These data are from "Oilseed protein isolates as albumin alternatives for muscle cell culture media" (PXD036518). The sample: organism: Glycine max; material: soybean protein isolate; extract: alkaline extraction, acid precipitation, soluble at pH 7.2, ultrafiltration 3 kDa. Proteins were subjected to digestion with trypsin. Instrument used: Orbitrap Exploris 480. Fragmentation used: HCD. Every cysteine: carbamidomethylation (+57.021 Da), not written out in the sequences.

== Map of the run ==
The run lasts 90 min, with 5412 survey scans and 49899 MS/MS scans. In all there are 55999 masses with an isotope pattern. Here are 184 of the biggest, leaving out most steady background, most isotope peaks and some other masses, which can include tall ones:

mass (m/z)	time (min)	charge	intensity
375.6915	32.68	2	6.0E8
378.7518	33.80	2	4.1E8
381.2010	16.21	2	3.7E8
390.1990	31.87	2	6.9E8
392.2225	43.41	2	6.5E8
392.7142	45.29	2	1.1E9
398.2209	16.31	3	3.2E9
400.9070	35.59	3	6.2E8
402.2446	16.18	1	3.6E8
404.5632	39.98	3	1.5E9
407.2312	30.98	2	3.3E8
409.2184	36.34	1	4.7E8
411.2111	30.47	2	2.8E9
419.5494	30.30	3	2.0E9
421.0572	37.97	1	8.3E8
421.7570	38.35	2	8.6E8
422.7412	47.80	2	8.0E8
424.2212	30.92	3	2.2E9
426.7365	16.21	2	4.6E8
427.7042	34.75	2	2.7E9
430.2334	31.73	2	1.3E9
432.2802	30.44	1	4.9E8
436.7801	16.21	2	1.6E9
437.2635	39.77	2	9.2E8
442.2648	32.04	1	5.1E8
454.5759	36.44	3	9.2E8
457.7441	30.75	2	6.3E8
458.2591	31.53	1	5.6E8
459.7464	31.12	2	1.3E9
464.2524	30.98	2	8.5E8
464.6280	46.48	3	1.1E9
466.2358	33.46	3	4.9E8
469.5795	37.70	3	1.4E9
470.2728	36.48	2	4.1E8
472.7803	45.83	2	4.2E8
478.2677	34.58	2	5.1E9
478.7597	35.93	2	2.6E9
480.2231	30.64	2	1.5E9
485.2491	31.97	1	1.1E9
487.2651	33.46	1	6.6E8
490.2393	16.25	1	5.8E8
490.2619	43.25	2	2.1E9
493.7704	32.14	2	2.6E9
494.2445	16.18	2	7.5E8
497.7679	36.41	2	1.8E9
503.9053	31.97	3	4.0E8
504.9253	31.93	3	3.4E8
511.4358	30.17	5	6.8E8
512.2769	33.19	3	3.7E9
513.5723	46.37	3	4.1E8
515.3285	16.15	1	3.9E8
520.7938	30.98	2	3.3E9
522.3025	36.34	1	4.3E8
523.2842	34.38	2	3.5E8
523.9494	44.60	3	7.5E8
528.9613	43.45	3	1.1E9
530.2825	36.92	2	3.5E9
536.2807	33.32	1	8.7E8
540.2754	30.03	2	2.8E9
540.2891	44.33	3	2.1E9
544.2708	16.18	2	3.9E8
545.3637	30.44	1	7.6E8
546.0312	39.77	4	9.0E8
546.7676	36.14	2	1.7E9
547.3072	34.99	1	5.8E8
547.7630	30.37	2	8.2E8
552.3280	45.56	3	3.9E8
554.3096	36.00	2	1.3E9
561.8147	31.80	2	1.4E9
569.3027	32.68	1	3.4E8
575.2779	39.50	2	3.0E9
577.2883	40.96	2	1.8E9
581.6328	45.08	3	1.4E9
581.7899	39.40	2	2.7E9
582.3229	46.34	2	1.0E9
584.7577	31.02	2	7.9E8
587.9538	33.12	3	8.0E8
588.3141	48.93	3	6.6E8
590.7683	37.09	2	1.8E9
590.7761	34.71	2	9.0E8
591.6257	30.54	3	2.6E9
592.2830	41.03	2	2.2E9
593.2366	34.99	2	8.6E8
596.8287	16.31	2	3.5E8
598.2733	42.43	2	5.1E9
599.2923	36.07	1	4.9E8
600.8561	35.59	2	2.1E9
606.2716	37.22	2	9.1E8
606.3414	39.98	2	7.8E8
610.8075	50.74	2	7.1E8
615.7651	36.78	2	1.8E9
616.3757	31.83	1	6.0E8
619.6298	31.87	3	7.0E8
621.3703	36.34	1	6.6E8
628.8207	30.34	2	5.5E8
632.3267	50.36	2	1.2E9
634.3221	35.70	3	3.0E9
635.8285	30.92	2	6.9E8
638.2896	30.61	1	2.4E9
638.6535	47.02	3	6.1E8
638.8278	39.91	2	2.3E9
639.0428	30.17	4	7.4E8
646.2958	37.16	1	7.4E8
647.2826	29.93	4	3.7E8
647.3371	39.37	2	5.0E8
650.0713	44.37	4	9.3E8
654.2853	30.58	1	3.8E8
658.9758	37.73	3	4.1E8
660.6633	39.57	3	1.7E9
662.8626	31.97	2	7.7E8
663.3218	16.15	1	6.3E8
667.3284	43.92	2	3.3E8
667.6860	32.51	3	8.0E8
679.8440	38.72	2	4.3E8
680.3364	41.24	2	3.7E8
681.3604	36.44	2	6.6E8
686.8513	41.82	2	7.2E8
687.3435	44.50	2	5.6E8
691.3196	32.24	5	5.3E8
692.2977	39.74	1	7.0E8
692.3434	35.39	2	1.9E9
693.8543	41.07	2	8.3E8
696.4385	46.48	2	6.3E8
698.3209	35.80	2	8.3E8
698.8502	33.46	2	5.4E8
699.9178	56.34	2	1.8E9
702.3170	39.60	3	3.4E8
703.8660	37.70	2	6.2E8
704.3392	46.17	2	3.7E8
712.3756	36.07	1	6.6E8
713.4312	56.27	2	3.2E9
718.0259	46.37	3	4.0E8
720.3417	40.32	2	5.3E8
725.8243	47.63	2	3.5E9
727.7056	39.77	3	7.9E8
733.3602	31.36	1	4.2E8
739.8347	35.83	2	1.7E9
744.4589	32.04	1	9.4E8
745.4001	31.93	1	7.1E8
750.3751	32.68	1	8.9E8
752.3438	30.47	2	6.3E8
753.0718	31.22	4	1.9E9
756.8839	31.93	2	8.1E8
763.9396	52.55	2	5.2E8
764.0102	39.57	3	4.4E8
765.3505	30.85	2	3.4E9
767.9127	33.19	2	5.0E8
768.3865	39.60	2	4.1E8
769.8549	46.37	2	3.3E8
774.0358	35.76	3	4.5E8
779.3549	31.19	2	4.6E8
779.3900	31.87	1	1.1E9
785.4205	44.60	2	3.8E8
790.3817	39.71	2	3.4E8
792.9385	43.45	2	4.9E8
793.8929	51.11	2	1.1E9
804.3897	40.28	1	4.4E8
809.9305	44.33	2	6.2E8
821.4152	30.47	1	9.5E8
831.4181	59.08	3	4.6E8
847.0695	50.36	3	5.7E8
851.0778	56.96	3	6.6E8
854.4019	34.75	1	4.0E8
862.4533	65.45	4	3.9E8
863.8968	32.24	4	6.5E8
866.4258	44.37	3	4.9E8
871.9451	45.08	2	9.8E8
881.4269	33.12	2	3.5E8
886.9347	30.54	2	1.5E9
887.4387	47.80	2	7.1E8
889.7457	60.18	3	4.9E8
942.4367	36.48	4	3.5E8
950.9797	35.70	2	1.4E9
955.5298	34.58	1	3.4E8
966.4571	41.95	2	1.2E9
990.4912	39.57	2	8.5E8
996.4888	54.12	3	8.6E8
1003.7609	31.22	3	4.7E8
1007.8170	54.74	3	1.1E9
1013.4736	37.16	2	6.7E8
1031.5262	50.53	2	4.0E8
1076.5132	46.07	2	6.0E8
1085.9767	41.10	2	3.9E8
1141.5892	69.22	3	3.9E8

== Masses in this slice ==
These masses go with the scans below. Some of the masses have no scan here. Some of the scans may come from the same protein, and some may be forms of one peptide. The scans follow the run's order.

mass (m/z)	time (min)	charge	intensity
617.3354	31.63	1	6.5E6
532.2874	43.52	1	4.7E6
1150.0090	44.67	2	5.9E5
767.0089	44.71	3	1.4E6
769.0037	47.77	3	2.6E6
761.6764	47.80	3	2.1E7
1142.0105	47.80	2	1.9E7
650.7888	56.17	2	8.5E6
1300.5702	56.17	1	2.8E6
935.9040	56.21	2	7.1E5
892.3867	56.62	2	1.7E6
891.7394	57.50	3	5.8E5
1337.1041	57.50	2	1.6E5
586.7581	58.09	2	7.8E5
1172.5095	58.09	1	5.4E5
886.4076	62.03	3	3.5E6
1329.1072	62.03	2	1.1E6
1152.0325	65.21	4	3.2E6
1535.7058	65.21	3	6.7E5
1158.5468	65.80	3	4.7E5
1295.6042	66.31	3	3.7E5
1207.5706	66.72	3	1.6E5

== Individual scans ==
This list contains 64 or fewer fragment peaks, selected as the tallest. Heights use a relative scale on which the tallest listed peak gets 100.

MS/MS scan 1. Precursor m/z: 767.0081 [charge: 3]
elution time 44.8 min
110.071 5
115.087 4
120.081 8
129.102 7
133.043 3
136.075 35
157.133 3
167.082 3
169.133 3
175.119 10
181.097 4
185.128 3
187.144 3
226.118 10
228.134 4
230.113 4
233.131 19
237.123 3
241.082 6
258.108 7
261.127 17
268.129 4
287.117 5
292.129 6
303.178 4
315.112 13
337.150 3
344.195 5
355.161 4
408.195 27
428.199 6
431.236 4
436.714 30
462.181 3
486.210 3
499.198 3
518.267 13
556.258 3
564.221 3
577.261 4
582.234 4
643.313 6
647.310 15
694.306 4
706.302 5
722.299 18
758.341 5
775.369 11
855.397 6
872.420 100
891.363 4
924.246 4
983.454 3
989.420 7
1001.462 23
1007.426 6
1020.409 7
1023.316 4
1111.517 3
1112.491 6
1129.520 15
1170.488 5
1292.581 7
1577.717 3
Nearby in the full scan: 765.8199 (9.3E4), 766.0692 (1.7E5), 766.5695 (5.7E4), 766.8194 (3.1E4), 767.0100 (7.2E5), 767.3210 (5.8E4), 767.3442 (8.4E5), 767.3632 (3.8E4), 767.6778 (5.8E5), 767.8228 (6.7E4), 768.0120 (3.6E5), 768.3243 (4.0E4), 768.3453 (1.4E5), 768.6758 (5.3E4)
Peptide: M[Oxidation]IFPGCPSTYQEPQESQQR, probability 99%
Peaks accounted for:
mz,ion
120.08,immonium F
133.04,immonium C(cam)
136.08,immonium Y
175.12,y1
226.12,int(PQ)
230.11,int(QE-CO)
233.13,a2
258.11,int(QE)
261.13,b2
292.13,int(YQ)
303.18,y2
315.11,int(PGC)
337.15,int(QEP-H2O)
344.20,b3-CH4SO
355.16,int(QEP)
408.20,b3
428.20,y7-NH3 2+
431.24,y3
436.71,y7 2+
462.18,int(FPGC)
499.20,int(PGCPS)
518.27,y4
556.26,y9-H2O 2+
577.26,int(PSTYQ)
647.31,y5
694.31,a6
706.30,int(PSTYQE)
722.30,b6
758.34,y6-NH3
775.37,y6
855.40,y7-NH3
872.42,y7
983.45,y8-H2O
989.42,b9-H2O
1001.46,y8
1007.43,b9
1111.52,y9-H2O
1112.49,y9-NH3
1129.52,y9
1170.49,b10
1292.58,y10
1577.72,y13

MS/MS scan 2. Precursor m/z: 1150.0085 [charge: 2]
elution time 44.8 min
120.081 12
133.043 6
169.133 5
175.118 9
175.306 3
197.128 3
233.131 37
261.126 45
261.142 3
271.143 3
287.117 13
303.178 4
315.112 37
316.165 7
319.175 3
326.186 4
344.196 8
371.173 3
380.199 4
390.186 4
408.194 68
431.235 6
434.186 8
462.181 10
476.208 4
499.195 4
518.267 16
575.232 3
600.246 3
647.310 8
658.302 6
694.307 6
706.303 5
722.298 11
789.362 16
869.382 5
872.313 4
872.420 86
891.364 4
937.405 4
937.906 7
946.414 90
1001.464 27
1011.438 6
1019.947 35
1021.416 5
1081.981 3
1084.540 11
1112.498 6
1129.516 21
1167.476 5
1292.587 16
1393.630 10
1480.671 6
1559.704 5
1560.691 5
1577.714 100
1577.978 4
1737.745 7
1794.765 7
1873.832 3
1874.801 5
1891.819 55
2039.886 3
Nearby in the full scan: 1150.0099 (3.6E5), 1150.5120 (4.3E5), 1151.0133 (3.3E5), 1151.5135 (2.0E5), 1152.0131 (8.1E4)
Same neutral mass as scan 1, in a different charge state and at about the same time. Recurring here: that scan's y3, y4, y5, y7, y8, y9, y10 and y13.
Peptide: M[Oxidation]IFPGCPSTYQEPQESQQR, probability 99%
Peaks accounted for:
mz,ion
120.08,immonium F
133.04,immonium C(cam)
175.12,y1
197.13,b2-CH4SO
233.13,a2
261.13,b2
303.18,y2
315.11,int(PGC)
344.20,b3-CH4SO
380.20,a3
390.19,b3-H2O
408.19,b3
431.24,y3
462.18,int(FPGC)
499.20,int(PGCPS)
518.27,y4
600.25,int(PGCPST)
647.31,y5
658.30,b6-CH4SO
694.31,a6
706.30,int(PSTYQE)
722.30,b6
789.36,y13 2+
869.38,y14 2+
872.42,y7
937.41,y16-H2O 2+
937.91,y16-NH3 2+
946.41,y16 2+
1001.46,y8
1011.44,y17-NH3 2+
1019.95,y17 2+
1112.50,y9-NH3
1129.52,y9
1292.59,y10
1393.63,y11
1480.67,y12
1559.70,y13-H2O
1560.69,y13-NH3
1577.71,y13
1737.75,y14
1794.77,y15
1874.80,y16-NH3
1891.82,y16

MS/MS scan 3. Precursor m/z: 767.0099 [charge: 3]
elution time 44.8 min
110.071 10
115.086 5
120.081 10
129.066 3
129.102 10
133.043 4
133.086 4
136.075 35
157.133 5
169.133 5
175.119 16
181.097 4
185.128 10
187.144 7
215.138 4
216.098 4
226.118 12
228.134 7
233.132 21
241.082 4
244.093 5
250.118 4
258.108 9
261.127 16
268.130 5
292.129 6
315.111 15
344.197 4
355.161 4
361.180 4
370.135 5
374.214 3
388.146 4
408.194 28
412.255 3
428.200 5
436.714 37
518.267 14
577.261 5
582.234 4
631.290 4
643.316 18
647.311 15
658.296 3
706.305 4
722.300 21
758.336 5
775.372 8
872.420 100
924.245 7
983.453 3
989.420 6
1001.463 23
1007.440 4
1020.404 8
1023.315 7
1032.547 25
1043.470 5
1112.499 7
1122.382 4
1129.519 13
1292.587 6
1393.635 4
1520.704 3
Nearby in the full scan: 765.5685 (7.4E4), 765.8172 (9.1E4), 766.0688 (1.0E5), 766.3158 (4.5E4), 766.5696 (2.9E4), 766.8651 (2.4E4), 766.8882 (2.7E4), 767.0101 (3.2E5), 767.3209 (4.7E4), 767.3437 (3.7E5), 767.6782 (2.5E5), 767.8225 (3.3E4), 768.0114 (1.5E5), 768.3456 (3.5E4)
The same precursor as scan 1 and at about the same time. Recurring here: that scan's y4, y5, y6, y7, y7 2+, y8, y9 and y10.
Peptide: M[Oxidation]IFPGCPSTYQEPQESQQR, probability 99%
Peaks accounted for:
mz,ion
120.08,immonium F
133.04,immonium C(cam)
136.08,immonium Y
175.12,y1
216.10,int(SQ)
226.12,int(PQ)
233.13,a2
258.11,int(QE)
261.13,b2
292.13,int(YQ)
315.11,int(PGC)
344.20,b3-CH4SO
355.16,int(QEP)
408.19,b3
428.20,y7-NH3 2+
436.71,y7 2+
518.27,y4
577.26,int(PSTYQ)
647.31,y5
706.31,int(PSTYQE)
722.30,b6
758.34,y6-NH3
775.37,y6
872.42,y7
983.45,y8-H2O
989.42,b9-H2O
1001.46,y8
1007.44,b9
1112.50,y9-NH3
1129.52,y9
1292.59,y10
1393.64,y11

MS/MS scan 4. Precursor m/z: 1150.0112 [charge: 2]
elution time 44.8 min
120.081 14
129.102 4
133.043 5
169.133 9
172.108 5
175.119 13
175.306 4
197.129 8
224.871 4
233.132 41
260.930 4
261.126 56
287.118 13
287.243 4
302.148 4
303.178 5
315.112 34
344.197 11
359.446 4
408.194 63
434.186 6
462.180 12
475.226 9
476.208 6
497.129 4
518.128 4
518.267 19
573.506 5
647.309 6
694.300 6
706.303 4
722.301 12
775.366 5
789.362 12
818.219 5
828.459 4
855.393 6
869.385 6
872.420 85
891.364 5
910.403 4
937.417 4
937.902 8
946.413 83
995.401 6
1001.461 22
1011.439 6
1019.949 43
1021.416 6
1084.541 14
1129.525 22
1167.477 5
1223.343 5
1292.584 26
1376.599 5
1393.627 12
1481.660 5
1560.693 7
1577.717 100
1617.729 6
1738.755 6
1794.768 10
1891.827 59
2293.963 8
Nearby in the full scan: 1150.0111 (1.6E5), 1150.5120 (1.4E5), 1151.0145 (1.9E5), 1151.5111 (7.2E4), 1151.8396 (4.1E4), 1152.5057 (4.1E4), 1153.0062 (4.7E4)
Same neutral mass as scan 3, in a different charge state and at about the same time. Recurring here: scan 3's y4, y5, y6, y7, y8, y9, y10 and y11.
Peptide: M[Oxidation]IFPGCPSTYQEPQESQQR, probability 99%
Peaks accounted for:
mz,ion
120.08,immonium F
133.04,immonium C(cam)
175.12,y1
197.13,b2-CH4SO
233.13,a2
261.13,b2
302.15,int(FPG)
303.18,y2
315.11,int(PGC)
344.20,b3-CH4SO
408.19,b3
462.18,int(FPGC)
518.27,y4
647.31,y5
694.30,a6
706.30,int(PSTYQE)
722.30,b6
775.37,y6
789.36,y13 2+
855.39,y7-NH3
869.39,y14 2+
872.42,y7
937.42,y16-H2O 2+
937.90,y16-NH3 2+
946.41,y16 2+
1001.46,y8
1011.44,y17-NH3 2+
1019.95,y17 2+
1129.53,y9
1292.58,y10
1376.60,y11-NH3
1393.63,y11
1560.69,y13-NH3
1577.72,y13
1794.77,y15
1891.83,y16

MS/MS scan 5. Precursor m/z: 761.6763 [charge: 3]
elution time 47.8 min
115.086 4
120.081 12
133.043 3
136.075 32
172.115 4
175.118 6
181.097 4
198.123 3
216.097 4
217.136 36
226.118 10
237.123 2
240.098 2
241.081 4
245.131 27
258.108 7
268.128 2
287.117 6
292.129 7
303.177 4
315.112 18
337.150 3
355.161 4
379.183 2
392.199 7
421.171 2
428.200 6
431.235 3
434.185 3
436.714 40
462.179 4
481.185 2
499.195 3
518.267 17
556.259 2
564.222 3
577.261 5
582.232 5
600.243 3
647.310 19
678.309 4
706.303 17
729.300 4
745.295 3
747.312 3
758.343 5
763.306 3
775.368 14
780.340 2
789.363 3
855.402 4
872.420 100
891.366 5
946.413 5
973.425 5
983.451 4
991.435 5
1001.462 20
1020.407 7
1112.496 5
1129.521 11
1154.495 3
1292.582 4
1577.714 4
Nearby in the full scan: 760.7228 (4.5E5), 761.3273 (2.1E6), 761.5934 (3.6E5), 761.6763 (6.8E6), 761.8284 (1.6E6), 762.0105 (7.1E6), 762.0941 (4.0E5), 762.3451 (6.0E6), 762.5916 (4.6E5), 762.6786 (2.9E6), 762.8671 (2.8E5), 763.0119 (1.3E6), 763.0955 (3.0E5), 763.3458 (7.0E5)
Relative to scan 2, the neutral mass is about 16.00 Da lighter. Recurring here: scan 2's y5, y7, y8, y9, y10, y13, y13 2+ and y16 2+. Moved by the same mass: that scan's b2 to 245.13, b3 to 392.20, b6 to 706.30.
Peptide: MIFPGCPSTYQEPQESQQR, probability 99%
Peaks accounted for:
mz,ion
120.08,immonium F
133.04,immonium C(cam)
136.08,immonium Y
175.12,y1
198.12,int(PQ-CO)
216.10,int(SQ)
217.14,a2
226.12,int(PQ)
240.10,int(QE-H2O)
245.13,b2
258.11,int(QE)
292.13,int(YQ)
303.18,y2
315.11,int(PGC)
337.15,int(QEP-H2O)
355.16,int(QEP)
379.18,y6-H2O 2+
392.20,b3
421.17,int(YQE)
428.20,y7-NH3 2+
431.24,y3
436.71,y7 2+
462.18,int(FPGC)
499.20,int(PGCPS)
518.27,y4
556.26,y9-H2O 2+
577.26,int(PSTYQ)
600.24,int(PGCPST)
647.31,y5
678.31,a6
706.30,b6
758.34,y6-NH3
775.37,y6
789.36,y13 2+
855.40,y7-NH3
872.42,y7
946.41,y16 2+
973.43,b9-H2O
983.45,y8-H2O
991.44,b9
1001.46,y8
1112.50,y9-NH3
1129.52,y9
1154.50,b10
1292.58,y10
1577.71,y13

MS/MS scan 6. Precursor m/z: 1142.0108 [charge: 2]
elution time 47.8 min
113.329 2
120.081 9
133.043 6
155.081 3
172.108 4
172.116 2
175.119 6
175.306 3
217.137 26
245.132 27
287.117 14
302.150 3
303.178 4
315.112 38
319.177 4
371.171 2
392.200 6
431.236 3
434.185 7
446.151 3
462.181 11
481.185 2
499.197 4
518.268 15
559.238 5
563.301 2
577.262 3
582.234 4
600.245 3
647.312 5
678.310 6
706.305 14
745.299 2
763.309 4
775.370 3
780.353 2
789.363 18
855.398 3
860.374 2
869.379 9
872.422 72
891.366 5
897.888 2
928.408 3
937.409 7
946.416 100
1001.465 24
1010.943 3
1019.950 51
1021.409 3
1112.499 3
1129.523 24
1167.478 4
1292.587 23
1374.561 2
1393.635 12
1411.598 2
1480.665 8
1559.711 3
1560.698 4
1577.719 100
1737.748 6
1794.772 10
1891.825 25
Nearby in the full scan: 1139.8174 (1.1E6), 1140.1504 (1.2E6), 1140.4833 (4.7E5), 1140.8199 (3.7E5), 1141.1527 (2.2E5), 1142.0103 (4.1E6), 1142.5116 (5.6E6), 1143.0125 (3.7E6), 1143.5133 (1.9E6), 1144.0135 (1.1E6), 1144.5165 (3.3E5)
Same neutral mass as scan 5, in a different charge state and at about the same time. Shared peaks include scan 5's y6, y7, y8, y9, y10, y13, y13 2+ and y16 2+.
Peptide: MIFPGCPSTYQEPQESQQR, probability 99%
Peaks accounted for:
mz,ion
120.08,immonium F
133.04,immonium C(cam)
155.08,int(PG)
175.12,y1
217.14,a2
245.13,b2
302.15,int(FPG)
303.18,y2
315.11,int(PGC)
392.20,b3
431.24,y3
462.18,int(FPGC)
499.20,int(PGCPS)
518.27,y4
577.26,int(PSTYQ)
600.25,int(PGCPST)
647.31,y5
678.31,a6
706.31,b6
775.37,y6
780.35,y13-H2O 2+
789.36,y13 2+
855.40,y7-NH3
860.37,y14-H2O 2+
869.38,y14 2+
872.42,y7
897.89,y15 2+
937.41,y16-H2O 2+
946.42,y16 2+
1001.47,y8
1010.94,y17-H2O 2+
1019.95,y17 2+
1112.50,y9-NH3
1129.52,y9
1292.59,y10
1393.64,y11
1411.60,b12
1480.67,y12
1559.71,y13-H2O
1560.70,y13-NH3
1577.72,y13
1737.75,y14
1794.77,y15
1891.83,y16

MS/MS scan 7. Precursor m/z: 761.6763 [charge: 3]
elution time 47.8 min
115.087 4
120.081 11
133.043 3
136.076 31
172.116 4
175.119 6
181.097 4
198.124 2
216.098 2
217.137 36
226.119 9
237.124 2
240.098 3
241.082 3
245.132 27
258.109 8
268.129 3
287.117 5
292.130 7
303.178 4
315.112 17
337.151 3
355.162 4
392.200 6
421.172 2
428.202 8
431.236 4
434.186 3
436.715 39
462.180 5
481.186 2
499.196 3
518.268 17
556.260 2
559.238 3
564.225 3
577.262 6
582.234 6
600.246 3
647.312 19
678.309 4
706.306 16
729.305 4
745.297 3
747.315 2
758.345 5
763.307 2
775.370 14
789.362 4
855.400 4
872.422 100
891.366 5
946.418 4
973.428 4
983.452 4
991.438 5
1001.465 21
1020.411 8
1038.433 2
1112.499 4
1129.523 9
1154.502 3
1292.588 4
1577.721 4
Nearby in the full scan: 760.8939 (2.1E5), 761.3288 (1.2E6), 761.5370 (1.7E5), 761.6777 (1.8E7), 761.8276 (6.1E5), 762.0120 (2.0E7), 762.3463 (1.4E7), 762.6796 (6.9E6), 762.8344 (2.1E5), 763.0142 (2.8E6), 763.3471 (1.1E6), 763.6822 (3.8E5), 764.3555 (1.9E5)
The same precursor as scan 5 and at about the same time. Recurring here: that scan's y7, y7 2+, y8, y9, y10, y13, y13 2+ and y16 2+.
Peptide: MIFPGCPSTYQEPQESQQR, probability 99%
Peaks accounted for:
mz,ion
120.08,immonium F
133.04,immonium C(cam)
136.08,immonium Y
175.12,y1
198.12,int(PQ-CO)
216.10,int(SQ)
217.14,a2
226.12,int(PQ)
240.10,int(QE-H2O)
245.13,b2
258.11,int(QE)
292.13,int(YQ)
303.18,y2
315.11,int(PGC)
337.15,int(QEP-H2O)
355.16,int(QEP)
392.20,b3
421.17,int(YQE)
428.20,y7-NH3 2+
431.24,y3
436.72,y7 2+
462.18,int(FPGC)
499.20,int(PGCPS)
518.27,y4
556.26,y9-H2O 2+
577.26,int(PSTYQ)
600.25,int(PGCPST)
647.31,y5
678.31,a6
706.31,b6
758.35,y6-NH3
775.37,y6
789.36,y13 2+
855.40,y7-NH3
872.42,y7
946.42,y16 2+
973.43,b9-H2O
983.45,y8-H2O
991.44,b9
1001.47,y8
1112.50,y9-NH3
1129.52,y9
1154.50,b10
1292.59,y10
1577.72,y13

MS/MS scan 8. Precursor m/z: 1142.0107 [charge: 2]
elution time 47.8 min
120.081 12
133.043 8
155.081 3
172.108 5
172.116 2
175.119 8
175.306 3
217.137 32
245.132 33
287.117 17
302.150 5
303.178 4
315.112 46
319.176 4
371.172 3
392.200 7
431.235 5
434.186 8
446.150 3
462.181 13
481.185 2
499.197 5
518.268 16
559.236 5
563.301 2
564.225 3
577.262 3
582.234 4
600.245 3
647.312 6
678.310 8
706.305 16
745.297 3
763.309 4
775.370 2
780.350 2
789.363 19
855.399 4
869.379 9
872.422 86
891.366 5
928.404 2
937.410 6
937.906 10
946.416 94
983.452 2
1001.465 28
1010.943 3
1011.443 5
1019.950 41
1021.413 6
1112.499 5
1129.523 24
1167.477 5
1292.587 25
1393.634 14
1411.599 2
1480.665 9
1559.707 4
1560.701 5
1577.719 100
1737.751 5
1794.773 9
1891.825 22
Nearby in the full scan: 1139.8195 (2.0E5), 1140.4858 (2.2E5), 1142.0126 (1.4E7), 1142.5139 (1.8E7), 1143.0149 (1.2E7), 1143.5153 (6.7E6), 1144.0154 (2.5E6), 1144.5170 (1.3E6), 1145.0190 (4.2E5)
The same precursor as scan 6 and at about the same time. Shared peaks include scan 6's y13, y13 2+, y14, y14 2+, y15, y16, y16 2+ and y17 2+.
Peptide: MIFPGCPSTYQEPQESQQR, probability 99%
Peaks accounted for:
mz,ion
120.08,immonium F
133.04,immonium C(cam)
155.08,int(PG)
175.12,y1
217.14,a2
245.13,b2
302.15,int(FPG)
303.18,y2
315.11,int(PGC)
392.20,b3
431.24,y3
462.18,int(FPGC)
499.20,int(PGCPS)
518.27,y4
577.26,int(PSTYQ)
600.25,int(PGCPST)
647.31,y5
678.31,a6
706.31,b6
775.37,y6
789.36,y13 2+
855.40,y7-NH3
869.38,y14 2+
872.42,y7
937.41,y16-H2O 2+
937.91,y16-NH3 2+
946.42,y16 2+
983.45,y8-H2O
1001.47,y8
1010.94,y17-H2O 2+
1011.44,y17-NH3 2+
1019.95,y17 2+
1112.50,y9-NH3
1129.52,y9
1292.59,y10
1393.63,y11
1411.60,b12
1480.67,y12
1559.71,y13-H2O
1560.70,y13-NH3
1577.72,y13
1737.75,y14
1794.77,y15
1891.83,y16

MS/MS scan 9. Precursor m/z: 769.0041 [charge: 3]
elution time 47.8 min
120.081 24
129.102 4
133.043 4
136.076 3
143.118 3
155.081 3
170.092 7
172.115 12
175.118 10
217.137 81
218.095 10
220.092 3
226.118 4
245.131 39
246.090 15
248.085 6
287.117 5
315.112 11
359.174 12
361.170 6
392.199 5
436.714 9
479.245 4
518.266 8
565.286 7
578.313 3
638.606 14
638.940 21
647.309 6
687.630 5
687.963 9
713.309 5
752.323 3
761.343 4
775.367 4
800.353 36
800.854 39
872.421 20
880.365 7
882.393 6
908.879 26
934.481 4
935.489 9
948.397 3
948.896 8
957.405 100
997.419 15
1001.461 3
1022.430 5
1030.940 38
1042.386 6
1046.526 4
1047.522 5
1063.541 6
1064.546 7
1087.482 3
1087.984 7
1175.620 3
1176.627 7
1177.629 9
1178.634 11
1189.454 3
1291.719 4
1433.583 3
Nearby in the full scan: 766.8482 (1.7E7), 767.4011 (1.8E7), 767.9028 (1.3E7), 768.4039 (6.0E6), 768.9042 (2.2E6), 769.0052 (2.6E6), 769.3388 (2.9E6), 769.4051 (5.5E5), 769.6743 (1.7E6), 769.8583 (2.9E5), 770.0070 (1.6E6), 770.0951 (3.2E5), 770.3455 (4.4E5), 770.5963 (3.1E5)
Against scan 5, this peptide measures about 21.98 Da heavier. Recurring here: that scan's b2, b3, y1, y4, y5, y6, y7 and y7 2+. Moved by the same mass, divided by the ion's charge: scan 5's y13 2+ to 800.35, y16 2+ to 957.41.
Peptide: MIFPGCPSTYQEPQESQQR + a sodium ion in place of a proton (+21.982 Da) (site open), probability 90%
Peaks accounted for:
mz,ion
120.08,immonium F
133.04,immonium C(cam)
136.08,immonium Y
155.08,int(PG)
175.12,y1
217.14,a2
226.12,int(PQ)
245.13,b2
315.11,int(PGC)
392.20,b3
436.71,y7 2+
518.27,y4
638.61,y16 3+
638.94,y16 3+ 13C
647.31,y5
687.63,y17 3+
687.96,y17 3+ 13C
775.37,y6
800.35,y13 2+
800.85,y13 2+ 13C
872.42,y7
880.37,y14 2+
908.88,y15 2+
948.40,y16-H2O 2+
948.90,y16-NH3 2+
957.41,y16 2+
1022.43,y17-NH3 2+
1030.94,y17 2+
1087.48,y18 2+
1087.98,y18 2+ 13C
1433.58,b12

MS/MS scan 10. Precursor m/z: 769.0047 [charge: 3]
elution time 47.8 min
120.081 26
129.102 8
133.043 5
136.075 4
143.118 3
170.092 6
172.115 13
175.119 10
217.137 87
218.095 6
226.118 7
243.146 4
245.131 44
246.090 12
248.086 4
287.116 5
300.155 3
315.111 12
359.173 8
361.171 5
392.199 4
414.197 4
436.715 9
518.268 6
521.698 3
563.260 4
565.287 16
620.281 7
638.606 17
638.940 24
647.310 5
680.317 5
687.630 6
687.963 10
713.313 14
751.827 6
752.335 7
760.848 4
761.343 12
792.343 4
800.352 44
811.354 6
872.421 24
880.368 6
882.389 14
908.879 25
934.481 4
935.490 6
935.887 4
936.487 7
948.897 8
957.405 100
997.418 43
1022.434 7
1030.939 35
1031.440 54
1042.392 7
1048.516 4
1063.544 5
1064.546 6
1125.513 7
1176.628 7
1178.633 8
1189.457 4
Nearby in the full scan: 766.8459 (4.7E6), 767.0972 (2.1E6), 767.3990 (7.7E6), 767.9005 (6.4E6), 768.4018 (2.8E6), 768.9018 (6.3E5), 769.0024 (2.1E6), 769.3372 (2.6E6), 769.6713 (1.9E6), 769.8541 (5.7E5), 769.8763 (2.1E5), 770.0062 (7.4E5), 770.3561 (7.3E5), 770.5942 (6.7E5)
The same precursor as scan 9 and at about the same time. The peaks in common include that scan's y7 2+, y13 2+, y14 2+, y15 2+, y16 2+, y16 3+, y17 2+ and y17 3+.
Peptide: MIFPGCPSTYQEPQESQQR and a sodium ion in place of a proton (+21.982 Da), position not fixed by the fragments, probability 90%
Peaks accounted for:
mz,ion
120.08,immonium F
133.04,immonium C(cam)
136.08,immonium Y
175.12,y1
217.14,a2
226.12,int(PQ)
245.13,b2
315.11,int(PGC)
392.20,b3
436.72,y7 2+
518.27,y4
638.61,y16 3+
638.94,y16 3+ 13C
647.31,y5
687.63,y17 3+
687.96,y17 3+ 13C
751.83,y12 2+
752.34,y12 2+ 13C
800.35,y13 2+
872.42,y7
880.37,y14 2+
908.88,y15 2+
948.90,y16-NH3 2+
957.41,y16 2+
1022.43,y17-NH3 2+
1030.94,y17 2+
1031.44,y17 2+ 13C

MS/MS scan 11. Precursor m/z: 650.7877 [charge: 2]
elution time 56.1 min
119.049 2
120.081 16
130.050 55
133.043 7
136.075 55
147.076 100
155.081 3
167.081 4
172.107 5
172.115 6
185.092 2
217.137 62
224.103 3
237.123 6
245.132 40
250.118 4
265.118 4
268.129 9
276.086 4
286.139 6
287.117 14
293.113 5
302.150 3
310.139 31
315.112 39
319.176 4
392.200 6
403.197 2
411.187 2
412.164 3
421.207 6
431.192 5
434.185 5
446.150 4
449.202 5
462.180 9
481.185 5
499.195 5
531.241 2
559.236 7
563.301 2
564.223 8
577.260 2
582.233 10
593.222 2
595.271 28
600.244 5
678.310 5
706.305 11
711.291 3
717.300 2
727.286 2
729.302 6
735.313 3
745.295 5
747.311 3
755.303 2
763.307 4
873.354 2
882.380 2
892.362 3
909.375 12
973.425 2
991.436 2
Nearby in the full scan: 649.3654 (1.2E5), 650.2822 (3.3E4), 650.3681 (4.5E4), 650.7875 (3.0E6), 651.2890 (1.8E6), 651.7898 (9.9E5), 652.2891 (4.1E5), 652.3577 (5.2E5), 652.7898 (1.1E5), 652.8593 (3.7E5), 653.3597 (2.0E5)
Relative to scan 8, this peptide measures about 982.45 Da lighter. The peaks in common include scan 8's b2, b3 and b6. Moved by the same mass: that scan's y9 to 147.08 (y1 here), y10 to 310.14 (y2 here), y11 to 411.19 (y3 here), y13 to 595.27 (y5 here), y14 to 755.30 (y6 here).
Peptide: MIFPGCPSTYQ, probability 99%
Peaks accounted for:
mz,ion
120.08,immonium F
130.05,y1-NH3
133.04,immonium C(cam)
136.08,immonium Y
147.08,y1
155.08,int(PG)
167.08,int(PS-H2O)
185.09,int(PS)
217.14,a2
237.12,int(TY-CO)
245.13,b2
265.12,int(TY)
268.13,int(PST-H2O)
286.14,int(PST)
293.11,y2-NH3
302.15,int(FPG)
310.14,y2
315.11,int(PGC)
392.20,b3
411.19,y3
412.16,int(PGCP)
449.20,int(PSTY)
462.18,int(FPGC)
499.20,int(PGCPS)
577.26,y5-H2O
595.27,y5
600.24,int(PGCPST)
678.31,a6
706.31,b6
755.30,y6
909.38,y8
973.43,b9-H2O
991.44,b9

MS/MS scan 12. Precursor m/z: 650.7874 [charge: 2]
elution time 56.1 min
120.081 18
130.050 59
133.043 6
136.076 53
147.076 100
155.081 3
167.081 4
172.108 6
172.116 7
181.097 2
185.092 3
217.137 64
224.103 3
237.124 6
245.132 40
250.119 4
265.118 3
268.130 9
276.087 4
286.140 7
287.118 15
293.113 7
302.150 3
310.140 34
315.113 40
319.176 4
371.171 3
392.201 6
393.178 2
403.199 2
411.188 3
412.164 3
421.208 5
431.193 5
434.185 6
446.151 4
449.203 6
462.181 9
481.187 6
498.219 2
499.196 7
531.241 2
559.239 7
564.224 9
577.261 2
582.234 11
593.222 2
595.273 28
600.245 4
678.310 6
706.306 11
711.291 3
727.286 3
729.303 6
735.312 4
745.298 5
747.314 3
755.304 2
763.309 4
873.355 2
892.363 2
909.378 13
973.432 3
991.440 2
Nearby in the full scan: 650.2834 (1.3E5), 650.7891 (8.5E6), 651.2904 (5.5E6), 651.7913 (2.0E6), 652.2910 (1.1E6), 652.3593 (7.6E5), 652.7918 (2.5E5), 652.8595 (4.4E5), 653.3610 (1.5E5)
The same precursor as scan 11 and at about the same time. Shared peaks include that scan's b6, b9, y1, y2, y3, y5, y6 and y8.
Peptide: MIFPGCPSTYQ, probability 99%
Peaks accounted for:
mz,ion
120.08,immonium F
130.05,y1-NH3
133.04,immonium C(cam)
136.08,immonium Y
147.08,y1
155.08,int(PG)
167.08,int(PS-H2O)
185.09,int(PS)
217.14,a2
237.12,int(TY-CO)
245.13,b2
265.12,int(TY)
268.13,int(PST-H2O)
286.14,int(PST)
293.11,y2-NH3
302.15,int(FPG)
310.14,y2
315.11,int(PGC)
392.20,b3
393.18,y3-H2O
411.19,y3
412.16,int(PGCP)
449.20,int(PSTY)
462.18,int(FPGC)
498.22,y4
499.20,int(PGCPS)
577.26,y5-H2O
595.27,y5
600.25,int(PGCPST)
678.31,a6
706.31,b6
755.30,y6
909.38,y8
973.43,b9-H2O
991.44,b9

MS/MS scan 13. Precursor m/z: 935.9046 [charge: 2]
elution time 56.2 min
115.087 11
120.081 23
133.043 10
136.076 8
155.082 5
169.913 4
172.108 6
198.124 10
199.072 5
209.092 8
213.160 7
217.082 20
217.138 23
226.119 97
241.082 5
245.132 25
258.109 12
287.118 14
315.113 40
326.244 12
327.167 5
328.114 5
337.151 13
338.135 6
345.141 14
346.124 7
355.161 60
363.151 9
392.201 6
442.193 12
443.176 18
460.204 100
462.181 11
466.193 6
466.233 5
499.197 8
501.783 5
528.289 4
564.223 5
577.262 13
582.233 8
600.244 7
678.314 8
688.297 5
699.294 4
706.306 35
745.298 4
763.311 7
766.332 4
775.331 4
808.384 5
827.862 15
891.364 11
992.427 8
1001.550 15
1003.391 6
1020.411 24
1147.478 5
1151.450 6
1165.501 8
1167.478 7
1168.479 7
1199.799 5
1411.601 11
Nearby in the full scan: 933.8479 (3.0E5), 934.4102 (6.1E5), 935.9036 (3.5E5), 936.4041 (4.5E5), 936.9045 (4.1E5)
Compared with scan 8, the neutral mass is about 412.21 Da lighter. Recurring here: that scan's b2, b3, b6 and b12. Moved by the same mass: scan 8's y6 to 363.15 (y3 here), y7 to 460.20 (y4 here), y13 to 1165.50 (y10 here).
Peptide: MIFPGCPSTYQEPQES, probability 90%
Peaks accounted for:
mz,ion
120.08,immonium F
133.04,immonium C(cam)
136.08,immonium Y
217.08,y2-H2O
217.14,a2
245.13,b2
315.11,int(PGC)
337.15,int(QEP-H2O)
345.14,y3-H2O
346.12,y3-NH3
355.16,int(QEP)
363.15,y3
392.20,b3
442.19,y4-H2O
443.18,y4-NH3
460.20,y4
462.18,int(FPGC)
499.20,int(PGCPS)
577.26,int(PSTYQ)
600.24,int(PGCPST)
678.31,a6
688.30,b6-H2O
699.29,y6-H2O
706.31,b6
1165.50,y10
1411.60,b12

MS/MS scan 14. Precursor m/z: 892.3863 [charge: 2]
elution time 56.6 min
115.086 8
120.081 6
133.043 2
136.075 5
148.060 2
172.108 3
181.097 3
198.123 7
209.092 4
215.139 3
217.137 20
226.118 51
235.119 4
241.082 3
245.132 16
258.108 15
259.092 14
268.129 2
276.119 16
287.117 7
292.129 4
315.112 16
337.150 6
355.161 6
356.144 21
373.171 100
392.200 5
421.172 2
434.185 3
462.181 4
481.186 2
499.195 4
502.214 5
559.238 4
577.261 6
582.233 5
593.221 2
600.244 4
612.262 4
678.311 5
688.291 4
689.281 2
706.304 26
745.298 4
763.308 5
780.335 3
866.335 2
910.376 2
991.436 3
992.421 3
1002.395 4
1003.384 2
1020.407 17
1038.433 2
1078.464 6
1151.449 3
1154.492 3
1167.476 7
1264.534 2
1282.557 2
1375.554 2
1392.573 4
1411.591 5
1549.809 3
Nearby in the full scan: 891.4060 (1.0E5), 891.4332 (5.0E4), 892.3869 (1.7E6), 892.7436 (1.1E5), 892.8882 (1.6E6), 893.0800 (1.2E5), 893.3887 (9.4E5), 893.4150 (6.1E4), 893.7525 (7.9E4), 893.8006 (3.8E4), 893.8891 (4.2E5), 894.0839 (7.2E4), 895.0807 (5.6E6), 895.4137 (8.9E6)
Relative to scan 13, the neutral mass is about 87.04 Da lighter. Recurring here: scan 13's b2, b3, b6 and b12. Moved by the same mass: scan 13's y3 to 276.12 (y2 here), y4 to 373.17 (y3 here), y10 to 1078.46 (y9 here).
Peptide: MIFPGCPSTYQEPQE, probability 99%
Peaks accounted for:
mz,ion
120.08,immonium F
133.04,immonium C(cam)
136.08,immonium Y
148.06,y1
198.12,int(PQ-CO)
217.14,a2
226.12,int(PQ)
245.13,b2
258.11,y2-H2O
259.09,y2-NH3
276.12,y2
292.13,int(YQ)
315.11,int(PGC)
355.16,y3-H2O
356.14,y3-NH3
373.17,y3
392.20,b3
421.17,int(YQE)
462.18,int(FPGC)
499.20,int(PGCPS)
502.21,y4
577.26,int(PSTYQ)
600.24,int(PGCPST)
612.26,y5-H2O
678.31,a6
688.29,b6-H2O
706.30,b6
991.44,b9
1078.46,y9
1154.49,b10
1282.56,b11
1375.55,y12-NH3
1392.57,y12
1411.59,b12

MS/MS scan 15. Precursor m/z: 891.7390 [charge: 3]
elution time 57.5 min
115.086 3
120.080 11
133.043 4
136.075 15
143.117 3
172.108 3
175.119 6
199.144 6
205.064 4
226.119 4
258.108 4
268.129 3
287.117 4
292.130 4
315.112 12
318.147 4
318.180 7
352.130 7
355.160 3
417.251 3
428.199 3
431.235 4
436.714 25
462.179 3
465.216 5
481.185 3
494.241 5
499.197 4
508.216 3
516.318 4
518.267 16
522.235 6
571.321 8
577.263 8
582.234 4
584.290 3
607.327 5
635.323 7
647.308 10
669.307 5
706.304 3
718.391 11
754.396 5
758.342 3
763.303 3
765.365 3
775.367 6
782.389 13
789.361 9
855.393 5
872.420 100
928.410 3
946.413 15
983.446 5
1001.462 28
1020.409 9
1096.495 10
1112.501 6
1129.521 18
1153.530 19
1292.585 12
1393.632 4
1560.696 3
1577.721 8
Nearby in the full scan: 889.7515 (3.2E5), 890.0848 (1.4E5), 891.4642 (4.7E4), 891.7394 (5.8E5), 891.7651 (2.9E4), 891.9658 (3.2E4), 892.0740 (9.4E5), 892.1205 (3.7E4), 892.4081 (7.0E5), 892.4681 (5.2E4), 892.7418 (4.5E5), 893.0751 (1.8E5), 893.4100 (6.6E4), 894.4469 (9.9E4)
Against scan 3, this peptide measures about 374.19 Da heavier. The peaks in common include scan 3's y5, y6, y7, y7 2+, y8, y9, y10 and y11. Shifted by that mass: scan 3's b2 to 635.32 (b6 here), b3 to 782.39 (b7 here), b6 to 1096.50 (b10 here).
Peptide: GIFGM[Oxidation]IFPGCPSTYQEPQESQQR, probability 99%
Peaks accounted for:
mz,ion
120.08,immonium F
133.04,immonium C(cam)
136.08,immonium Y
143.12,a2
175.12,y1
205.06,int(GM[Oxidation])
226.12,int(PQ)
258.11,int(QE)
292.13,int(YQ)
315.11,int(PGC)
318.15,int(GM[Oxidation]I)
318.18,b3
352.13,int(FGM[Oxidation])
355.16,int(QEP)
428.20,y7-NH3 2+
431.24,y3
436.71,y7 2+
462.18,int(FPGC)
465.22,int(IFGM[Oxidation])
494.24,a5
499.20,int(PGCPS)
518.27,y4
522.24,b5
571.32,b6-CH4SO
577.26,int(PSTYQ)
607.33,a6
635.32,b6
647.31,y5
706.30,int(PSTYQE)
718.39,b7-CH4SO
754.40,a7
758.34,y6-NH3
775.37,y6
782.39,b7
789.36,y13 2+
855.39,y7-NH3
872.42,y7
946.41,y16 2+
983.45,y8-H2O
1001.46,y8
1096.50,b10
1112.50,y9-NH3
1129.52,y9
1292.59,y10
1393.63,y11
1560.70,y13-NH3
1577.72,y13

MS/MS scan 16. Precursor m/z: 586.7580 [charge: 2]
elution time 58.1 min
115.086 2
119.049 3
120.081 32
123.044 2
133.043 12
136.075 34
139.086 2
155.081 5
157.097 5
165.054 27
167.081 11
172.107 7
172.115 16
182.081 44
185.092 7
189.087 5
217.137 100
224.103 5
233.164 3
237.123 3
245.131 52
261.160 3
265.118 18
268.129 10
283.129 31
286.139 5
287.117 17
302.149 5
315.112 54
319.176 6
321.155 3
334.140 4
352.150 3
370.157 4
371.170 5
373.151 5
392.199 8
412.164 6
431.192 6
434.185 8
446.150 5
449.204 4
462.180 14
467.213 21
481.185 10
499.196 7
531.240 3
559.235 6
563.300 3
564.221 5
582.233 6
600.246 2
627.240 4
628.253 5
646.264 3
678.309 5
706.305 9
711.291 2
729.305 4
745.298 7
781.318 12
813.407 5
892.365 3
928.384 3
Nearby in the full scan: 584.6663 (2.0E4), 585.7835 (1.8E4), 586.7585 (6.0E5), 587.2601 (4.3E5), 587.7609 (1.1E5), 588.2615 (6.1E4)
Against scan 12, this peptide measures about 128.06 Da lighter. Recurring here: scan 12's b2, b3 and b6. Moved by the same mass: that scan's y2 to 182.08 (y1 here), y3 to 283.13 (y2 here), y4 to 370.16 (y3 here), y5 to 467.21 (y4 here), y6 to 627.24 (y5 here).
Peptide: MIFPGCPSTY, probability 99%
Peaks accounted for:
mz,ion
120.08,immonium F
133.04,immonium C(cam)
136.08,immonium Y
155.08,int(PG)
157.10,int(PS-CO)
167.08,int(PS-H2O)
182.08,y1
185.09,int(PS)
189.09,int(ST)
217.14,a2
233.16,int(IF-CO)
245.13,b2
261.16,int(IF)
265.12,y2-H2O
268.13,int(PST-H2O)
283.13,y2
286.14,int(PST)
302.15,int(FPG)
315.11,int(PGC)
352.15,y3-H2O
370.16,y3
392.20,b3
412.16,int(PGCP)
449.20,y4-H2O
462.18,int(FPGC)
467.21,y4
499.20,int(PGCPS)
600.25,int(PGCPST)
627.24,y5
678.31,a6
706.31,b6
781.32,y7
928.38,y8

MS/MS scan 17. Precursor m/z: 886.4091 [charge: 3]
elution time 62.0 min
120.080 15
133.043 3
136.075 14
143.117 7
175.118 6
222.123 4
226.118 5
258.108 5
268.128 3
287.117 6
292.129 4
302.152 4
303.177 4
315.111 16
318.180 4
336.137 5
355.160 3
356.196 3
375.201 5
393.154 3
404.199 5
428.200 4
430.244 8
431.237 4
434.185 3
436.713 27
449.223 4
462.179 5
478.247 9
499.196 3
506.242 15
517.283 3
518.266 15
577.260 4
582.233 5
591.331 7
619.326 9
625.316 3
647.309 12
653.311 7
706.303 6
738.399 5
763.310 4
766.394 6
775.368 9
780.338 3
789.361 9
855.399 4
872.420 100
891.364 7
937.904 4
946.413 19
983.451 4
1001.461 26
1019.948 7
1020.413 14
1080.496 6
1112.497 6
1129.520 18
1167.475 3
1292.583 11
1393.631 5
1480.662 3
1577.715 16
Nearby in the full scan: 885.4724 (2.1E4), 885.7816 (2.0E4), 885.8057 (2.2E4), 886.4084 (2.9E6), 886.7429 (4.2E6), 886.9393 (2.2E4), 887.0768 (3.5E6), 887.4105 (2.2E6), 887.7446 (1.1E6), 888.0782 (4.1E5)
Compared with scan 15, this peptide measures about 15.99 Da lighter. The peaks in common include scan 15's y7 2+, y8, y9, y10, y11, y13, y13 2+ and y16 2+. Shifted by that mass: that scan's b5 to 506.24, b6 to 619.33, b7 to 766.39, b10 to 1080.50.
Peptide: GIFGMIFPGCPSTYQEPQESQQR, probability 99%
Peaks accounted for:
mz,ion
120.08,immonium F
133.04,immonium C(cam)
136.08,immonium Y
143.12,a2
175.12,y1
226.12,int(PQ)
258.11,int(QE)
292.13,int(YQ)
302.15,int(GMI)
303.18,y2
315.11,int(PGC)
318.18,b3
336.14,int(FGM)
355.16,int(QEP)
375.20,b4
428.20,y7-NH3 2+
431.24,y3
436.71,y7 2+
449.22,int(IFGM)
462.18,int(FPGC)
478.25,a5
499.20,int(PGCPS)
506.24,b5
518.27,y4
577.26,int(PSTYQ)
591.33,a6
619.33,b6
647.31,y5
706.30,int(PSTYQE)
738.40,a7
766.39,b7
775.37,y6
789.36,y13 2+
855.40,y7-NH3
872.42,y7
937.90,y16-NH3 2+
946.41,y16 2+
983.45,y8-H2O
1001.46,y8
1019.95,y17 2+
1080.50,b10
1112.50,y9-NH3
1129.52,y9
1292.58,y10
1393.63,y11
1480.66,y12
1577.72,y13

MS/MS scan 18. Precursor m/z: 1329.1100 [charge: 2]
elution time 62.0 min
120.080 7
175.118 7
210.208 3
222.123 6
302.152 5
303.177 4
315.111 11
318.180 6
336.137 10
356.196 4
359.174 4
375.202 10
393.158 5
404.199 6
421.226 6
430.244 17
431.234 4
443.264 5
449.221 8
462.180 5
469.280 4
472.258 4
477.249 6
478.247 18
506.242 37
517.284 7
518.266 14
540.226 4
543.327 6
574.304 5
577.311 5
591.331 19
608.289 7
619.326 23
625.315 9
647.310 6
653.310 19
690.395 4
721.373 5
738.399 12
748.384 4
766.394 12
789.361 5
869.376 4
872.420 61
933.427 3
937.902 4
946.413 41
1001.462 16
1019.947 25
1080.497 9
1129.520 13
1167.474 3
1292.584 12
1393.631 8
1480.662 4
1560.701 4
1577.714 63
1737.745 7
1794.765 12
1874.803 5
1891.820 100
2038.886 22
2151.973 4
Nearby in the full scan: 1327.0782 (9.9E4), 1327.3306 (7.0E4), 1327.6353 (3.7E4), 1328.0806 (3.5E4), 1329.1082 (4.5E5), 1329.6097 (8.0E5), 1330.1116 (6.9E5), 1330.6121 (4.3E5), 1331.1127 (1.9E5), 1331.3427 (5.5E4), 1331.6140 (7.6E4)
Same neutral mass as scan 17, in a different charge state and at about the same time. The peaks in common include that scan's y9, y10, y11, y12, y13, y13 2+, y16 2+ and y17 2+.
Peptide: GIFGMIFPGCPSTYQEPQESQQR, probability 99%
Peaks accounted for:
mz,ion
120.08,immonium F
175.12,y1
302.15,int(GMI)
303.18,y2
315.11,int(PGC)
318.18,b3
336.14,int(FGM)
375.20,b4
431.23,y3
449.22,int(IFGM)
462.18,int(FPGC)
478.25,a5
506.24,b5
518.27,y4
591.33,a6
619.33,b6
647.31,y5
738.40,a7
748.38,b7-H2O
766.39,b7
789.36,y13 2+
869.38,y14 2+
872.42,y7
937.90,y16-NH3 2+
946.41,y16 2+
1001.46,y8
1019.95,y17 2+
1080.50,b10
1129.52,y9
1292.58,y10
1393.63,y11
1480.66,y12
1560.70,y13-NH3
1577.71,y13
1737.75,y14
1794.77,y15
1874.80,y16-NH3
1891.82,y16
2038.89,y17
2151.97,y18

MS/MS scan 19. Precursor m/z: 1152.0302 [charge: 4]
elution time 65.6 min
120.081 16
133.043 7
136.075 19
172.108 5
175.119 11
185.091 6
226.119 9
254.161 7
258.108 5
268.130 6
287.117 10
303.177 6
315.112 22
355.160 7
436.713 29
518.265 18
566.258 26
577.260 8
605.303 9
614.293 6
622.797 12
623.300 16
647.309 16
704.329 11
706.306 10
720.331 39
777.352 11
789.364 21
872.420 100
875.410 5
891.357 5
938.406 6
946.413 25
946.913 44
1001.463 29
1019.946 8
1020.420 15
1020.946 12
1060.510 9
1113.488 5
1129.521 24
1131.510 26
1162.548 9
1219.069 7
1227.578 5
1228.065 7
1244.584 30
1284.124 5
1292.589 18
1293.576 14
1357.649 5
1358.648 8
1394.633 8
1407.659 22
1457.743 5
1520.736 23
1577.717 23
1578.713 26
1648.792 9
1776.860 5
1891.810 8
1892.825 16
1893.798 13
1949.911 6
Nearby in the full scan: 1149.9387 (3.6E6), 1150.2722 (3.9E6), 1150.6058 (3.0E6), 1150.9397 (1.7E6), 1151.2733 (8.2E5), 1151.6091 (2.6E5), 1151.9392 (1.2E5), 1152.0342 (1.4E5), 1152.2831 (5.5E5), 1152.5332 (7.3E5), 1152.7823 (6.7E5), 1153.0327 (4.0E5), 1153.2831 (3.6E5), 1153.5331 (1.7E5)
Compared with scan 17, this peptide measures about 1947.89 Da heavier. Recurring here: scan 17's y7 2+, y8, y9, y10, y13, y13 2+, y16 2+ and y17 2+.
Peptide: RPSYTN[Deamidated]GPQEIYIQQGN[Deamidated]GIFGMIFPGCPSTYQEPQESQQR, probability 95%
Peaks accounted for:
mz,ion
120.08,immonium F
133.04,immonium C(cam)
136.08,immonium Y
175.12,y1
185.09,int(PS)
226.12,int(PQ)
254.16,b2
258.11,int(QE)
303.18,y2
315.11,int(PGC)
355.16,int(PQE)
436.71,y7 2+
518.27,y4
566.26,b10 2+
577.26,int(PSTYQ)
605.30,b5
622.80,b11 2+
623.30,b11 2+ 13C
647.31,y5
704.33,b12 2+
706.31,int(PSTYQE)
720.33,b6
777.35,b7
789.36,y13 2+
872.42,y7
946.41,y16 2+
946.91,y16 2+ 13C
1001.46,y8
1019.95,y17 2+
1113.49,b10-H2O
1129.52,y9
1131.51,b10
1219.07,b22-NH3 2+
1227.58,b22 2+
1244.58,b11
1284.12,b23 2+
1292.59,y10
1357.65,b24 2+
1407.66,b12
1520.74,b13
1577.72,y13
1578.71,y13 13C
1648.79,b14
1776.86,b15
1891.81,y16
1892.83,y16 13C

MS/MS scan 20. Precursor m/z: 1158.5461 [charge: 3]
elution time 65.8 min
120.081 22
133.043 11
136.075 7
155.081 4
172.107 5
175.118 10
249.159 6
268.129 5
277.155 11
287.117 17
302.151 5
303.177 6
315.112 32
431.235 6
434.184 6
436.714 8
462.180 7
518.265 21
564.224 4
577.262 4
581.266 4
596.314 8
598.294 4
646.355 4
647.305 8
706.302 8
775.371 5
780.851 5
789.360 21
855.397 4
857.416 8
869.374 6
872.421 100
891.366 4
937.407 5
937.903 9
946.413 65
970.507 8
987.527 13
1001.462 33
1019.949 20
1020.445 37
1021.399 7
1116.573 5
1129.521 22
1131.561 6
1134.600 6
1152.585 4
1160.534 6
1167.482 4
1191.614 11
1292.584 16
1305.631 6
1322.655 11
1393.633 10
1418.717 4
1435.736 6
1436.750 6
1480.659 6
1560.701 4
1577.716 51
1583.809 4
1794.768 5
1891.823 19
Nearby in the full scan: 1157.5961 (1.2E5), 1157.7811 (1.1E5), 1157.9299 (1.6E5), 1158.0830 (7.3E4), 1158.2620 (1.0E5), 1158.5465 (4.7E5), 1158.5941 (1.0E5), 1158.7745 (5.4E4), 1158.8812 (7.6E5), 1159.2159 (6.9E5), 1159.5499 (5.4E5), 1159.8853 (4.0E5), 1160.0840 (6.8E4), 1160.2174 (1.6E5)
Against scan 17, the neutral mass is about 816.41 Da heavier. The peaks in common include scan 17's y9, y10, y11, y12, y13, y13 2+, y16 2+ and y17 2+. Shifted by that mass: that scan's b3 to 1134.60 (b10 here), b4 to 1191.61 (b11 here), b5 to 1322.66 (b12 here), b6 to 1435.74 (b13 here).
Peptide: IYIQQGNGIFGMIFPGCPSTYQEPQESQQR, probability 99%
Peaks accounted for:
mz,ion
120.08,immonium F
133.04,immonium C(cam)
136.08,immonium Y
155.08,int(PG)
175.12,y1
249.16,a2
277.16,b2
302.15,int(GMI)
303.18,y2
315.11,int(PGC)
431.24,y3
436.71,y7 2+
462.18,int(FPGC)
518.27,y4
577.26,int(PSTYQ)
646.36,b5
647.31,y5
706.30,int(PSTYQE)
775.37,y6
780.85,y13-NH3 2+
789.36,y13 2+
855.40,y7-NH3
857.42,b8-NH3
869.37,y14 2+
872.42,y7
937.41,y16-H2O 2+
937.90,y16-NH3 2+
946.41,y16 2+
987.53,b9
1001.46,y8
1019.95,y17 2+
1020.45,y17 2+ 13C
1116.57,b10-H2O
1129.52,y9
1134.60,b10
1191.61,b11
1292.58,y10
1305.63,b12-NH3
1322.66,b12
1393.63,y11
1418.72,b13-NH3
1435.74,b13
1436.75,b13 13C
1480.66,y12
1560.70,y13-NH3
1577.72,y13
1794.77,y15
1891.82,y16

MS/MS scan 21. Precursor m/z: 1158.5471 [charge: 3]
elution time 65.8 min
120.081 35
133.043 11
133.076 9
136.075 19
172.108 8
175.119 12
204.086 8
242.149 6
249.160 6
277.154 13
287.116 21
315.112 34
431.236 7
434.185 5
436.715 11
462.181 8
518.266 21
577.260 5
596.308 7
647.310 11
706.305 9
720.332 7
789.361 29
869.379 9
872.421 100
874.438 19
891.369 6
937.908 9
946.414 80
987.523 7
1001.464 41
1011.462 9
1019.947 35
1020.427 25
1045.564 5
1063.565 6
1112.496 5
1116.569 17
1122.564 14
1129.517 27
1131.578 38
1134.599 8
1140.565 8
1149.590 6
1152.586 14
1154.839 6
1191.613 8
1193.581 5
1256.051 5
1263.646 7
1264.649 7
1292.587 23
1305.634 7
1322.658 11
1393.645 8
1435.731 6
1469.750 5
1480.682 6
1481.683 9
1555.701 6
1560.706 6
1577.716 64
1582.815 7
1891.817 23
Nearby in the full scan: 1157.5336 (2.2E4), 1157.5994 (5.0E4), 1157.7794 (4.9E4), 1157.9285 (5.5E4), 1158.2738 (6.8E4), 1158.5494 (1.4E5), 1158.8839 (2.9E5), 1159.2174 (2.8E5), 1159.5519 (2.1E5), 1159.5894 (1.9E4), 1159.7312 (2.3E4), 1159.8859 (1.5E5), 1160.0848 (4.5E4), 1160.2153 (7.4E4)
The same precursor as scan 20 and at about the same time. The peaks in common include scan 20's y11, y12, y13, y13 2+, y14 2+, y16, y16 2+ and y17 2+.
Peptide: IYIQQGNGIFGMIFPGCPSTYQEPQESQQR, probability 99%
Peaks accounted for:
mz,ion
120.08,immonium F
133.04,immonium C(cam)
136.08,immonium Y
175.12,y1
242.15,int(IQ)
249.16,a2
277.15,b2
315.11,int(PGC)
431.24,y3
436.72,y7 2+
462.18,int(FPGC)
518.27,y4
577.26,int(PSTYQ)
647.31,y5
706.31,int(PSTYQE)
789.36,y13 2+
869.38,y14 2+
872.42,y7
874.44,b8
937.91,y16-NH3 2+
946.41,y16 2+
987.52,b9
1001.46,y8
1019.95,y17 2+
1112.50,y9-NH3
1116.57,b10-H2O
1129.52,y9
1134.60,b10
1191.61,b11
1292.59,y10
1305.63,b12-NH3
1322.66,b12
1393.65,y11
1435.73,b13
1480.68,y12
1481.68,y12 13C
1560.71,y13-NH3
1577.72,y13
1582.82,b14
1891.82,y16

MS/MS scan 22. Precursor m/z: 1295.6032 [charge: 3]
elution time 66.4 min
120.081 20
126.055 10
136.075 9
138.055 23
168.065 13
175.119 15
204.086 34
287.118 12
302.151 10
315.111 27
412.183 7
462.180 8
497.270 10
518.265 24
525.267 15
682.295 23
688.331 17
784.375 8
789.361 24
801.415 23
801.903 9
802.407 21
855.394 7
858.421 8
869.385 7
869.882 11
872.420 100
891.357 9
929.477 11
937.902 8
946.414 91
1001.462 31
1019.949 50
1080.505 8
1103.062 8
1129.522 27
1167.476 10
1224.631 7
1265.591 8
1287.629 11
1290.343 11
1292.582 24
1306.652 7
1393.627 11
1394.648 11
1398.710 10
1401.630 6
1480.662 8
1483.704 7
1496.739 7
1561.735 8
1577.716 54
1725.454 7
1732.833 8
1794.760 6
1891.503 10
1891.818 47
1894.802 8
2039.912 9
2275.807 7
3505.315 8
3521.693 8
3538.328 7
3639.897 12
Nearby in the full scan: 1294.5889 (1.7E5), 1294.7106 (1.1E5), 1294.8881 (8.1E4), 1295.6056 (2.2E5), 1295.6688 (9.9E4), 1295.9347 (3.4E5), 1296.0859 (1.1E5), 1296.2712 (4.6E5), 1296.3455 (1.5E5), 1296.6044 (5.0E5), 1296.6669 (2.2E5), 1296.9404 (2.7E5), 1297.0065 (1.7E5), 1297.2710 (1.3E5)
Compared with scan 21, the neutral mass is about 411.17 Da heavier. Recurring here: that scan's y11, y12, y13, y13 2+, y14 2+, y16, y16 2+ and y17 2+. Shifted by that mass: scan 21's b2 to 688.33 (b6 here), b9 to 1398.71 (b13 here).
Peptide: GPQEIYIQQGNGIFGMIFPGCPSTYQEPQESQQR, probability 99%
Peaks accounted for:
mz,ion
120.08,immonium F
136.08,immonium Y
175.12,y1
302.15,int(GMI)
315.11,int(PGC)
412.18,b4
462.18,int(FPGC)
497.27,a5
518.27,y4
525.27,b5
688.33,b6
784.38,b7-NH3
789.36,y13 2+
801.42,b7
855.39,y7-NH3
869.39,y14 2+
869.88,y14 2+ 13C
872.42,y7
929.48,b8
937.90,y16-NH3 2+
946.41,y16 2+
1001.46,y8
1019.95,y17 2+
1129.52,y9
1292.58,y10
1393.63,y11
1398.71,b13
1480.66,y12
1577.72,y13
1794.76,y15
1891.82,y16

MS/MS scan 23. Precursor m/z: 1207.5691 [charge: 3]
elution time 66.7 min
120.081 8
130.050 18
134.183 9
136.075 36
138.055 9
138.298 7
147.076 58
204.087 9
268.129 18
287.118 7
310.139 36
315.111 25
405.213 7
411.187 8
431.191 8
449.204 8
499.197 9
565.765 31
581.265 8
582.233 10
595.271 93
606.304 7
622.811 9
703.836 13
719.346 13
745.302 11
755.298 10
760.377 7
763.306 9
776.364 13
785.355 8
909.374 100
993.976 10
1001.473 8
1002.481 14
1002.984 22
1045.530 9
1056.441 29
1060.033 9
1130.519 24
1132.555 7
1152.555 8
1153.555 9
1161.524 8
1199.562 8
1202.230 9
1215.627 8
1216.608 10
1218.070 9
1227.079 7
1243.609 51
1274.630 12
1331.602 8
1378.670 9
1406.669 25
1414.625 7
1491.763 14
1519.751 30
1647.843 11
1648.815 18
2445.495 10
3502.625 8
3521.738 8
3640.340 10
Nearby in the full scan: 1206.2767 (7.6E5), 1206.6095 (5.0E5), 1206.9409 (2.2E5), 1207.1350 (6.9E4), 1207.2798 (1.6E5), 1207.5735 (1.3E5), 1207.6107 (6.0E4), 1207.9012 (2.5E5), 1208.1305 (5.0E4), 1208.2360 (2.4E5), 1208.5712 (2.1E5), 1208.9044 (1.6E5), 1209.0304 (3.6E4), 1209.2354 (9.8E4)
Relative to scan 11, the neutral mass is about 2320.12 Da heavier. Shared peaks include scan 11's y1, y2, y3, y5, y6 and y8.
Peptide: RPSYTNGPQEIYIQQGNGIFGMIFPGCPSTYQ, probability 99%
Peaks accounted for:
mz,ion
120.08,immonium F
130.05,y1-NH3
136.08,immonium Y
147.08,y1
310.14,y2
315.11,int(PGC)
405.21,int(YIQ)
411.19,y3
449.20,int(PSYT)
499.20,int(PGCPS)
565.77,b10 2+
595.27,y5
703.84,b12 2+
719.35,b6
755.30,y6
760.38,b13 2+
776.36,b7
909.37,y8
993.98,b18-NH3 2+
1001.47,b9
1002.48,b18 2+
1002.98,b18 2+ 13C
1056.44,y9
1130.52,b10
1132.56,b20 2+
1152.56,b21-NH3 2+
1218.07,b22-NH3 2+
1243.61,b11
1378.67,a12
1406.67,b12
1491.76,a13
1519.75,b13

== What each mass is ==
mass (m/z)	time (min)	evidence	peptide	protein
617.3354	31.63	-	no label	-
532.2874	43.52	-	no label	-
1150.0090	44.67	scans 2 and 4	M[Oxidation]IFPGCPSTYQEPQESQQR	GY2
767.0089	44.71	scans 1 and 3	M[Oxidation]IFPGCPSTYQEPQESQQR	GY2
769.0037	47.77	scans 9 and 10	MIFPGCPSTYQEPQESQQR + a sodium ion in place of a proton (+21.982 Da) (site open)	GY2
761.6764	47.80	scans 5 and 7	MIFPGCPSTYQEPQESQQR	GY2
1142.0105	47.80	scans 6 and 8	MIFPGCPSTYQEPQESQQR	GY2
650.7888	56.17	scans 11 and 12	MIFPGCPSTYQ	GY2
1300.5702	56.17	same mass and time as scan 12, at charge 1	MIFPGCPSTYQ	GY2
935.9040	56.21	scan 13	MIFPGCPSTYQEPQES	GY2
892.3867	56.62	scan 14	MIFPGCPSTYQEPQE	GY2
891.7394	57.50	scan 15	GIFGM[Oxidation]IFPGCPSTYQEPQESQQR	GY2
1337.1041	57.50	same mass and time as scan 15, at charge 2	GIFGM[Oxidation]IFPGCPSTYQEPQESQQR	GY2
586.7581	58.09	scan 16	MIFPGCPSTY	GY2
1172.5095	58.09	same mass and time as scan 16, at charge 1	MIFPGCPSTY	GY2
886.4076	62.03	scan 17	GIFGMIFPGCPSTYQEPQESQQR	GY2
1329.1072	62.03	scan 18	GIFGMIFPGCPSTYQEPQESQQR	GY2
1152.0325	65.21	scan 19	RPSYTN[Deamidated]GPQEIYIQQGN[Deamidated]GIFGMIFPGCPSTYQEPQESQQR	GY2
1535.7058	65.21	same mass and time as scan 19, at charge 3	RPSYTN[Deamidated]GPQEIYIQQGN[Deamidated]GIFGMIFPGCPSTYQEPQESQQR	GY2
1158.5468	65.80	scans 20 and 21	IYIQQGNGIFGMIFPGCPSTYQEPQESQQR	GY2
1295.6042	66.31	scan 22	GPQEIYIQQGNGIFGMIFPGCPSTYQEPQESQQR	GY2
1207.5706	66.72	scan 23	RPSYTNGPQEIYIQQGNGIFGMIFPGCPSTYQ	GY2

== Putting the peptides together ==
- Scans 1, 2, 3, 4, 5, 6, 7, 8, 9, 10, 11, 12, 13, 14, 15, 16, 17, 18, 19, 20, 21, 22 and 23: 10 peptides of Glycinin G2 (GY2, P04405). These scans cover residues 78-117 of its 485 residues.